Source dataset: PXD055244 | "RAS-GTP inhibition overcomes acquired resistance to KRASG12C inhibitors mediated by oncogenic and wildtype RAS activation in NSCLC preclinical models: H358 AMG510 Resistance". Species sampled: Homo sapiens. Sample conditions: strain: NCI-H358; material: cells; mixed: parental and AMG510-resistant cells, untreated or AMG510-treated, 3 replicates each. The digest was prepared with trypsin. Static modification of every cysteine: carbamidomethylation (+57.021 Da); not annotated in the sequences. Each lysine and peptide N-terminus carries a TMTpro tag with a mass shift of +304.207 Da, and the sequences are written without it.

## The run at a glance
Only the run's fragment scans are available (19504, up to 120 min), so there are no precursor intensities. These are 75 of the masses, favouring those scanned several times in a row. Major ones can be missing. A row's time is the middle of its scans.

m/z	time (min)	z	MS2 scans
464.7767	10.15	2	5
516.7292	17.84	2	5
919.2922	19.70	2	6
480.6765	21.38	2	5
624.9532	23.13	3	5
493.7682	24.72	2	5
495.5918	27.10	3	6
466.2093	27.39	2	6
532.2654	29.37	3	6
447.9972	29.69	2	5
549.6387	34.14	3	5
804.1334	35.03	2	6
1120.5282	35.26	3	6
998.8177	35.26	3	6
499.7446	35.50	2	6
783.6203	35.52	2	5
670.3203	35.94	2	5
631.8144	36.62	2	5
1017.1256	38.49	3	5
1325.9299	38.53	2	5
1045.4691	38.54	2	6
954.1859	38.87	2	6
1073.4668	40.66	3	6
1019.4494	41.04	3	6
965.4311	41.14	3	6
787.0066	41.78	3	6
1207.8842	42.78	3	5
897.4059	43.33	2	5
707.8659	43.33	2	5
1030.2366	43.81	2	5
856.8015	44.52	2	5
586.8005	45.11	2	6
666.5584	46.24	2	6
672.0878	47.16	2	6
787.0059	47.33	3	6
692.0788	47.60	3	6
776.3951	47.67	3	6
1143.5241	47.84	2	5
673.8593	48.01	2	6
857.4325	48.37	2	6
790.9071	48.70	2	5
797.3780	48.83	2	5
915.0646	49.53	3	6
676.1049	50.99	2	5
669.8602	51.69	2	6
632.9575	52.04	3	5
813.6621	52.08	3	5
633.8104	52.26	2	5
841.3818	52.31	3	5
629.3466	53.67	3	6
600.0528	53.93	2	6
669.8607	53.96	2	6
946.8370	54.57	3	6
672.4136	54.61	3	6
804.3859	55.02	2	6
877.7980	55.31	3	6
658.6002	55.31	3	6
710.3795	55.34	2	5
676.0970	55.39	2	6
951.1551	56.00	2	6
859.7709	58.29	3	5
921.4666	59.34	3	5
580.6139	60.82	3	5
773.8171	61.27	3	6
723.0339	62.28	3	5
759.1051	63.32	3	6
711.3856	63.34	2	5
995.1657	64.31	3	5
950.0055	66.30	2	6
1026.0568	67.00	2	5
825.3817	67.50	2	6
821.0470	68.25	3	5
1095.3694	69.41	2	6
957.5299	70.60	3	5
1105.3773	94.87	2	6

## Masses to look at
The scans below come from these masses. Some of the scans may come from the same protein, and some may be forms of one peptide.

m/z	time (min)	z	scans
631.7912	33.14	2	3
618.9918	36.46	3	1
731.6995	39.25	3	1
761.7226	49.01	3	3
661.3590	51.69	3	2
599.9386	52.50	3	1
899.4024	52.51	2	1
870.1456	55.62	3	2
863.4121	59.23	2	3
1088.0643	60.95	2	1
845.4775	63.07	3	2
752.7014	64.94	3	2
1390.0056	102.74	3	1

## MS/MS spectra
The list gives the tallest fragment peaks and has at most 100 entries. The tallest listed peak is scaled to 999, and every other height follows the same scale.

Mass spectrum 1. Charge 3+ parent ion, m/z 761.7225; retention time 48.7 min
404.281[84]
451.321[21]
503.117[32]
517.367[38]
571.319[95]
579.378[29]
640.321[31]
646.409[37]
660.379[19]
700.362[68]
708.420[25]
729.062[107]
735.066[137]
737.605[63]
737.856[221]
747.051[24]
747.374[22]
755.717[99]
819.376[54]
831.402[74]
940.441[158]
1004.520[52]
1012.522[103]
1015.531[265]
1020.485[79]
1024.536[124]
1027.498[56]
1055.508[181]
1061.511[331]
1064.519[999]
Fragment matches: 451.321: y1; 579.378: y3; 708.420: y4; 640.321: y8^2+; 819.376: y11^2+; 940.441: y13^2+; 404.281: b1; 517.367: b2; 646.409: b3; 1004.520: b6; 729.062: precursor-H3PO4^3+; 755.717: precursor-H2O^3+
Candidates, best first:
  VIEDNEY(+79.97)TAREGAK 95%

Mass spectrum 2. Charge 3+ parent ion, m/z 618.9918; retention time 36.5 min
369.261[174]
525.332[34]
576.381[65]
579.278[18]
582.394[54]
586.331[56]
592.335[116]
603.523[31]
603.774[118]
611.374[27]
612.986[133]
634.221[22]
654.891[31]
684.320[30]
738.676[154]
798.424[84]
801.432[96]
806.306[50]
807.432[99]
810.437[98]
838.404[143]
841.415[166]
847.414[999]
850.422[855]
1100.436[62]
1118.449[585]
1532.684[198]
Fragment matches: 634.221: y4; 806.306: y6; 1118.449: y9; 369.261: b1^2+; 525.332: b4^2+; 611.374: b6^2+; 654.891: b7^2+; 1100.436: y9-H2O; 586.331: precursor-H3PO4^3+; 612.986: precursor-H2O^3+
Candidates, best first:
  KPSQTASY(+79.97)ER 90%

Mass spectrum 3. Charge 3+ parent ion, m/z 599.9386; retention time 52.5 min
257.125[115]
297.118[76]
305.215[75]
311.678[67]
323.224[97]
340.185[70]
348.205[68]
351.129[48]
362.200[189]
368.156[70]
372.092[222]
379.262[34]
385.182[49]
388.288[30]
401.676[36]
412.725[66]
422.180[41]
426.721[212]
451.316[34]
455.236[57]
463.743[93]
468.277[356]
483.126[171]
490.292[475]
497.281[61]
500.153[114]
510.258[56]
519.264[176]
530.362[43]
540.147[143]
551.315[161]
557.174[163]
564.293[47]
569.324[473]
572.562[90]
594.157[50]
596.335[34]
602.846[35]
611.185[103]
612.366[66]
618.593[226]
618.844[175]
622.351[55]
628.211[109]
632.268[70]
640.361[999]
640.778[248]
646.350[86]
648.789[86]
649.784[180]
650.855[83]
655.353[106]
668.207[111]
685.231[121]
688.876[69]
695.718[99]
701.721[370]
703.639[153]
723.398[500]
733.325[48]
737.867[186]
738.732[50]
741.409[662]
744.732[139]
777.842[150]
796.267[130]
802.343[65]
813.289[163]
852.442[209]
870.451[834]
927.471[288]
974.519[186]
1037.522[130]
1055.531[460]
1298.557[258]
Fragment matches: 468.277: b1; 569.324: b2; 640.361: b3; 741.409: b4; 870.451: b5; 927.471: b6; 1055.531: b7; 1298.557: b8; 551.315: b2-H2O; 622.351: b3-H2O; 723.398: b4-H2O; 852.442: b5-H2O; 1037.522: b7-H2O; 612.366: a3; 257.125: int(QQ); 372.092: int(QY(+79.97)); 385.182: int(QQQ); 500.153: int(QY(+79.97)Q); 557.174: int(GQY(+79.97)Q); 628.211: int(QY(+79.97)QQ); 305.215: intact tag
Candidates, best first:
  YTATEGQY(+79.97)QQQP 99%

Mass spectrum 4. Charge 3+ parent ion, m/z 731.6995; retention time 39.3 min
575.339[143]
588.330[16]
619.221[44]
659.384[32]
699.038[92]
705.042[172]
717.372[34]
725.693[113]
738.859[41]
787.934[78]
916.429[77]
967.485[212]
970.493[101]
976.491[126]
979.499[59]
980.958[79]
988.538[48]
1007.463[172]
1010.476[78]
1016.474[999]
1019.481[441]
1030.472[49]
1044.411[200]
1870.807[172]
Fragment matches: 619.221: y4; 1044.411: y8; 738.859: y9^2+; 916.429: y12^2+; 588.330: b3; 717.372: b4; 575.339: b5^2+; 659.384: b7^2+; 787.934: b9^2+; 699.038: precursor-H3PO4^3+; 725.693: precursor-H2O^3+
Candidates, best first:
  GPEEKPAQESNY(+79.97)R 98%

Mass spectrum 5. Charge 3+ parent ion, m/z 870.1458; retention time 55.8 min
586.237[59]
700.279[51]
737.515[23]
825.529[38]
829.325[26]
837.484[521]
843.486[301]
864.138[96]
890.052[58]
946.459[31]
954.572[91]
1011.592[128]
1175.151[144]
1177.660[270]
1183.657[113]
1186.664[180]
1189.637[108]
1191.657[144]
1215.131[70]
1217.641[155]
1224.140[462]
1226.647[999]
Fragment matches: 586.237: y4; 700.279: y5; 829.325: y6; 737.515: b1; 825.529: b6^2+; 890.052: b7^2+; 954.572: b8^2+; 1011.592: b9^2+; 864.138: precursor-NH3^3+
Candidates, best first:
  KYGLFKEENPY(+79.97)AR with an M+1 precursor 85%

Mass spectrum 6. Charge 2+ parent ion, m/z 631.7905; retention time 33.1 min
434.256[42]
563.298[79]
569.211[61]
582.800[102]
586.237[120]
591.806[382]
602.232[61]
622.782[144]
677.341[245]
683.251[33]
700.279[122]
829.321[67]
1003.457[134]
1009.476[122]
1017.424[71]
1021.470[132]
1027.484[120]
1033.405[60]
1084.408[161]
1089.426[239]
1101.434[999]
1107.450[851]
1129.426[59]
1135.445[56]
Fragment matches: 586.237: y4; 700.279: y5; 829.321: y6; 434.256: b1; 563.298: b2; 677.341: b3; 1017.424: b5; 569.211: y4-NH3; 683.251: y5-NH3; 582.800: precursor-H3PO4^2+; 622.782: precursor-H2O^2+
Candidates, best first:
  EENPY(+79.97)AR 99%

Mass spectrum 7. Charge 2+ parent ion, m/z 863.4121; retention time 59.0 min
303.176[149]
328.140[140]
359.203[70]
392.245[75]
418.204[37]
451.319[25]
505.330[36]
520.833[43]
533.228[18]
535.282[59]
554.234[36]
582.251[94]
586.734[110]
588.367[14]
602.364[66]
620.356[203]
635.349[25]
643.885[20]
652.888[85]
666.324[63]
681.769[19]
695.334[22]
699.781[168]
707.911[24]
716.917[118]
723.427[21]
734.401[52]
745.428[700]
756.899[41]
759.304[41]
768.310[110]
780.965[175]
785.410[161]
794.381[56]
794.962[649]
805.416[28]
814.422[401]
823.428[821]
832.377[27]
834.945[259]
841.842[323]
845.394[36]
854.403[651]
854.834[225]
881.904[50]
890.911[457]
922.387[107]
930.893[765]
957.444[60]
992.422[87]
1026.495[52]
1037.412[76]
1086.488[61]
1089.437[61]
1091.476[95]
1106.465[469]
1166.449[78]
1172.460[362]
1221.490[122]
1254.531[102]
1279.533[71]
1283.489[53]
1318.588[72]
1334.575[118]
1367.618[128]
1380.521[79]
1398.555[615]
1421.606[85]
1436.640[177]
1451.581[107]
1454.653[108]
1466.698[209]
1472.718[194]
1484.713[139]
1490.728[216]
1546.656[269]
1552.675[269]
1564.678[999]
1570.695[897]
Fragment matches: 359.203: y3; 635.349: y5; 992.422: y8; 1106.465: y9; 1221.490: y10; 1334.575: y11; 392.245: b1; 505.330: b2; 620.356: b3; 734.401: b4; 1091.476: b7; 1254.531: b8; 1367.618: b9; 1454.653: b10; 1089.437: y9-NH3; 1436.640: b10-H2O; 814.422: precursor-H3PO4^2+; 854.403: precursor-H2O^2+
Candidates, best first:
  SLDNGGY(+79.97)YISPR 99%

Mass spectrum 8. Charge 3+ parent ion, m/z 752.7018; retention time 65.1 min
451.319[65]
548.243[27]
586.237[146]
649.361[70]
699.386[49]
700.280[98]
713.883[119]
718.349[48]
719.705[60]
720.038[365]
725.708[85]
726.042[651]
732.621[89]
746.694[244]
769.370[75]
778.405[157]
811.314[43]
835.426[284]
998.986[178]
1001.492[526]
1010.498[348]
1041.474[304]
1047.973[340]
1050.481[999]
Fragment matches: 586.237: y4; 700.280: y5; 769.370: y9^2+; 548.243: b1; 718.349: b3; 649.361: b5^2+; 713.883: b6^2+; 778.405: b7^2+; 835.426: b8^2+; 811.314: y6-H2O; 719.705: precursor-H3PO4^3+; 746.694: precursor-NH3^3+; 720.038: precursor-H3PO4^3+ 13C
Candidates, best first:
  Y(+79.97)GLFKEENPY(+79.97)AR with an M+1 precursor 99%

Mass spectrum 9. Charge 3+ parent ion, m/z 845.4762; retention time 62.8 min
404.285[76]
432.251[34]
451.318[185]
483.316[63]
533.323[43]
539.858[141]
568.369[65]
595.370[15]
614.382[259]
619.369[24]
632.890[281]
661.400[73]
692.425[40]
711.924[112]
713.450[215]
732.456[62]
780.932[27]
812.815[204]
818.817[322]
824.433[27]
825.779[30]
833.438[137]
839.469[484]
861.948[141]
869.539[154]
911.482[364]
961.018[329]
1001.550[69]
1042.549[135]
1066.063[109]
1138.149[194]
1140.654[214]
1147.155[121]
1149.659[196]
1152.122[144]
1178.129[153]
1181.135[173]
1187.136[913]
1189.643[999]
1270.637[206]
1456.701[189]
Fragment matches: 451.318: y1; 614.382: y2; 713.450: y3; 869.539: y5; 1270.637: y8; 1456.701: y10; 1001.550: y12^2+; 1066.063: y13^2+; 404.285: b1; 533.323: b2; 483.316: b3^2+; 539.858: b4^2+; 568.369: b5^2+; 632.890: b6^2+; 661.400: b7^2+; 711.924: b8^2+; 833.438: b9^2+; 861.948: b10^2+; 911.482: b11^2+; 961.018: b12^2+; 1042.549: b13^2+; 824.433: b9-H2O^2+; 812.815: precursor-H3PO4^3+; 839.469: precursor-H2O^3+; 732.456: int(EKIG)
Candidates, best first:
  VEKIGEGTY(+79.97)GVVYK 99%

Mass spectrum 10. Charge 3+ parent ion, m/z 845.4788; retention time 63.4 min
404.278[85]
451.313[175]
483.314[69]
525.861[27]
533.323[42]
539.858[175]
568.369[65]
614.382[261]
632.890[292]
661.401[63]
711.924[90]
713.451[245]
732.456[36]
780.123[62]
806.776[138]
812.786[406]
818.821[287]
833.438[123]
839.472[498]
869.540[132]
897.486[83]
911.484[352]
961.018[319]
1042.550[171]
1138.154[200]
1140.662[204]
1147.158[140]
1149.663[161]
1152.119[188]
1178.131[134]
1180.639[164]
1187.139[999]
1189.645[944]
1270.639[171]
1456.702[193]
The same precursor as scan 9. The peaks in common include that scan's b11^2+, b12^2+, b13^2+, y2, y3, y5, y8 and y10.
Fragment matches: 614.382: y2; 713.451: y3; 869.540: y5; 1270.639: y8; 1456.702: y10; 404.278: b1; 533.323: b2; 483.314: b3^2+; 539.858: b4^2+; 568.369: b5^2+; 632.890: b6^2+; 661.401: b7^2+; 711.924: b8^2+; 833.438: b9^2+; 911.484: b11^2+; 961.018: b12^2+; 1042.550: b13^2+; 839.472: precursor-H2O^3+; 732.456: int(EKIG)
Candidates, best first:
  VEKIGEGTY(+79.97)GVVYK 99%

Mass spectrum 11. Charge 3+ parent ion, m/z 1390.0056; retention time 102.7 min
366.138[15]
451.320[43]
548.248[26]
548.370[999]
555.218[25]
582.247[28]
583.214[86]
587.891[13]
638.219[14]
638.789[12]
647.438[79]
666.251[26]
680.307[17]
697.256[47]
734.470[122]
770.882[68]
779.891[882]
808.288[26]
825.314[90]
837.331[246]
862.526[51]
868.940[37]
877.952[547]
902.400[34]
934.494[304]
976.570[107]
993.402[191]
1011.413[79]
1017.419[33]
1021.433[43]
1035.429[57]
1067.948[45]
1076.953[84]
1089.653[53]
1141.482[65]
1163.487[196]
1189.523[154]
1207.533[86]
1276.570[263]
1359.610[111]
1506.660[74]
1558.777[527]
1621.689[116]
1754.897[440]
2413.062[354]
Fragment matches: 451.320: y1; 548.370: y2; 647.438: y3; 734.470: y4; 862.526: y5; 976.570: y6; 1089.653: y7; 1558.777: y10; 779.891: y10^2+; 1754.897: y12; 877.952: y12^2+; 934.494: y13^2+; 837.331: b4; 1035.429: b6; 1163.487: b8; 1276.570: b9; 1506.660: b11; 1621.689: b12; 2413.062: b19; 770.882: y10-H2O^2+; 868.940: y12-H2O^2+; 1017.419: b6-H2O; 1359.610: b10-H2O; 583.214: int(PEY(+79.97)I); 666.251: int(PVPEY(+79.97)); 697.256: int(PEY(+79.97)IN); 825.314: int(PEY(+79.97)INQ)
Candidates, best first:
  Y(+79.97)SSDPTGALTEDSIDDTFLPVPEY(+79.97)INQSVPK with an M+1 precursor 90%

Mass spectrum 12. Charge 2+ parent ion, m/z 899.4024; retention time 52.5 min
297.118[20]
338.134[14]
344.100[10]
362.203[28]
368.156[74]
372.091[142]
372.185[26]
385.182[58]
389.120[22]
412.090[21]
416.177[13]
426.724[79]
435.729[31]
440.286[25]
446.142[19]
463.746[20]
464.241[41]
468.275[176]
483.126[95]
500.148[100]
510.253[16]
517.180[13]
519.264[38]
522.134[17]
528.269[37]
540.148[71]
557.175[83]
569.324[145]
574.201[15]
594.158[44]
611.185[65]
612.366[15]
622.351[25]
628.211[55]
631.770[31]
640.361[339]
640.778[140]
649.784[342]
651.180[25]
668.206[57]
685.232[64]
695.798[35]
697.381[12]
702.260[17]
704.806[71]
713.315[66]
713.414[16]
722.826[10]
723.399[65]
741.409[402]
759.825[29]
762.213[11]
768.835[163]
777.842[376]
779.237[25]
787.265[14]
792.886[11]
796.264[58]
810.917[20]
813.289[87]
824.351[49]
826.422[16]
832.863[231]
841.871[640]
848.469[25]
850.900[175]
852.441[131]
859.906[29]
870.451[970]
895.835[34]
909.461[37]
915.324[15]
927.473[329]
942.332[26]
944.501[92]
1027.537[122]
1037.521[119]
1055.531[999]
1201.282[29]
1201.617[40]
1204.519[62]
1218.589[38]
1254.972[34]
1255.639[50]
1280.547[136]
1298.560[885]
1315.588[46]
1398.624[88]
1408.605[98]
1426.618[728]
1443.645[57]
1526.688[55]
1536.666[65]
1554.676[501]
The same neutral mass as scan 3, at another charge and at about the same time. Recurring here: that scan's b1, b2, b3, b4, b5, b6, b7 and b8.
Fragment matches: 372.185: y3; 468.275: b1; 569.324: b2; 640.361: b3; 741.409: b4; 870.451: b5; 927.473: b6; 1055.531: b7; 1298.560: b8; 1426.618: b9; 1554.676: b10; 622.351: b3-H2O; 723.399: b4-H2O; 852.441: b5-H2O; 909.461: b6-H2O; 1037.521: b7-H2O; 1280.547: b8-H2O; 1408.605: b9-H2O; 1536.666: b10-H2O; 440.286: a1; 612.366: a3; 713.414: a4; 1027.537: a7; 1398.624: a9; 1526.688: a10; 385.182: int(QQQ); 416.177: int(TEGQ); 557.175: int(GQY(+79.97)Q); 628.211: int(QY(+79.97)QQ)
Candidates, best first:
  YTATEGQY(+79.97)QQQP 99%

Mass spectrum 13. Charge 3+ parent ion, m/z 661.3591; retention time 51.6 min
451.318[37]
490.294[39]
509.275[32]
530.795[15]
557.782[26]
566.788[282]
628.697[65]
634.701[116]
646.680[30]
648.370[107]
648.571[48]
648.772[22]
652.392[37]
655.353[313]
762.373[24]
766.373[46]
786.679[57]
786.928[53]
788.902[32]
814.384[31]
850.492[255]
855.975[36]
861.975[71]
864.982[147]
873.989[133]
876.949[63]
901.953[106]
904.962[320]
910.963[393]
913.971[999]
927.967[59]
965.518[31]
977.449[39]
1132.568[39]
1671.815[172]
Fragment matches: 451.318: y1; 652.392: y3; 850.492: y5; 965.518: y6; 788.902: y10^2+; 762.373: b3; 509.275: b5^2+; 1132.568: b6; 566.788: b6^2+; 766.373: b10^2+; 557.782: b6-H2O^2+; 628.697: precursor-H3PO4^3+; 655.353: precursor-H2O^3+
Candidates, best first:
  TIY(+79.97)VRDPTSNK 99%

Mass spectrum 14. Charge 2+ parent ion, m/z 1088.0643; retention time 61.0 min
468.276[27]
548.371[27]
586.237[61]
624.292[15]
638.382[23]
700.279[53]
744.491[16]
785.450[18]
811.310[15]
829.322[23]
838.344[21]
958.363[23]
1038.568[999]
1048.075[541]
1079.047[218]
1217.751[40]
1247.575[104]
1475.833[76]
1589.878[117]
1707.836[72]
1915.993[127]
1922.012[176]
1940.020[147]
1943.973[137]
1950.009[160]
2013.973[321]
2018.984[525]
Relative to scan 6, the neutral mass is about 912.55 Da heavier. The peaks in common include that scan's y4, y5 and y6. Shifted by that mass: scan 6's b2 to 1475.833 (b7 here), b3 to 1589.878 (b8 here).
Fragment matches: 586.237: y4; 700.279: y5; 829.322: y6; 958.363: y7; 1707.836: y11; 468.276: b1; 638.382: b3; 785.450: b4; 1217.751: b5; 1475.833: b7; 1589.878: b8; 811.310: y6-H2O; 1079.047: precursor-H2O^2+
Candidates, best first:
  YGLFKEENPY(+79.97)AR 99%

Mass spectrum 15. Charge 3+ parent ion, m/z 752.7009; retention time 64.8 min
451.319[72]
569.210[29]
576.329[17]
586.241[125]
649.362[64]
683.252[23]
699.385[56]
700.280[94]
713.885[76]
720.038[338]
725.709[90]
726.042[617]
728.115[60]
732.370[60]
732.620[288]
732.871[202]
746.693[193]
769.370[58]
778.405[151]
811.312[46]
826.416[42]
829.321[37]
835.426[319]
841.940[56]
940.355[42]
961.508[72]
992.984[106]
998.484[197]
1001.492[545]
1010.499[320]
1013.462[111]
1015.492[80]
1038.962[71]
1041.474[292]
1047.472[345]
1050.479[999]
Fragment matches: 586.241: y4; 700.280: y5; 829.321: y6; 769.370: y9^2+; 649.362: b5^2+; 713.885: b6^2+; 778.405: b7^2+; 835.426: b8^2+; 569.210: y4-NH3; 683.252: y5-NH3; 811.312: y6-H2O; 940.355: y7-H2O; 826.416: b8-H2O^2+; 746.693: precursor-NH3^3+
Candidates, best first:
  Y(+79.97)GLFKEENPY(+79.97)AR with an M+1 precursor 75%

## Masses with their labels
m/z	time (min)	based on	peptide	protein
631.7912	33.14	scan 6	EENPY(+79.97)AR	PTTG1IP
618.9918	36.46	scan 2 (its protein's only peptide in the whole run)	KPSQTASY(+79.97)ER	PPP1R13L (rests on one peptide)
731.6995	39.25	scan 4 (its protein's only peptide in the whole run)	GPEEKPAQESNY(+79.97)R	SLC20A2 (rests on one peptide)
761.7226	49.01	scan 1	VIEDNEY(+79.97)TAREGAK	LYN (or a close relative)
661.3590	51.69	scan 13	TIY(+79.97)VRDPTSNK	LYN
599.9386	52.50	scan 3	YTATEGQY(+79.97)QQQP	LYN
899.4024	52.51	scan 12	YTATEGQY(+79.97)QQQP	LYN
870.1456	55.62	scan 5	KYGLFKEENPY(+79.97)AR with an M+1 precursor	PTTG1IP
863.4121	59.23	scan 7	SLDNGGY(+79.97)YISPR	LYN
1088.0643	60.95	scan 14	YGLFKEENPY(+79.97)AR	PTTG1IP
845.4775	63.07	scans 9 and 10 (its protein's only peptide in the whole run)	VEKIGEGTY(+79.97)GVVYK	CDK2 (or a close relative) (rests on one peptide)
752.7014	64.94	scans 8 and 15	Y(+79.97)GLFKEENPY(+79.97)AR with an M+1 precursor	PTTG1IP
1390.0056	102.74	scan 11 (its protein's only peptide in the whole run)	Y(+79.97)SSDPTGALTEDSIDDTFLPVPEY(+79.97)INQSVPK with an M+1 precursor	EGFR (rests on one peptide)

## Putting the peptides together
- Scans 1, 3, 7, 12 and 13: 4 peptides of Tyrosine-protein kinase Lyn (LYN, P07948). These scans cover residues 30-40, 187-198, 391-404 and 501-512 of its 512 residues. 1 of the peptides could also come from a close relative.
- Scans 5, 6, 8 and 14: 3 peptides of Pituitary tumor-transforming gene 1 protein-interacting protein (PTTG1IP, P53801). These scans cover residues 164-176 of its 180 residues. Scan 15 may belong here too.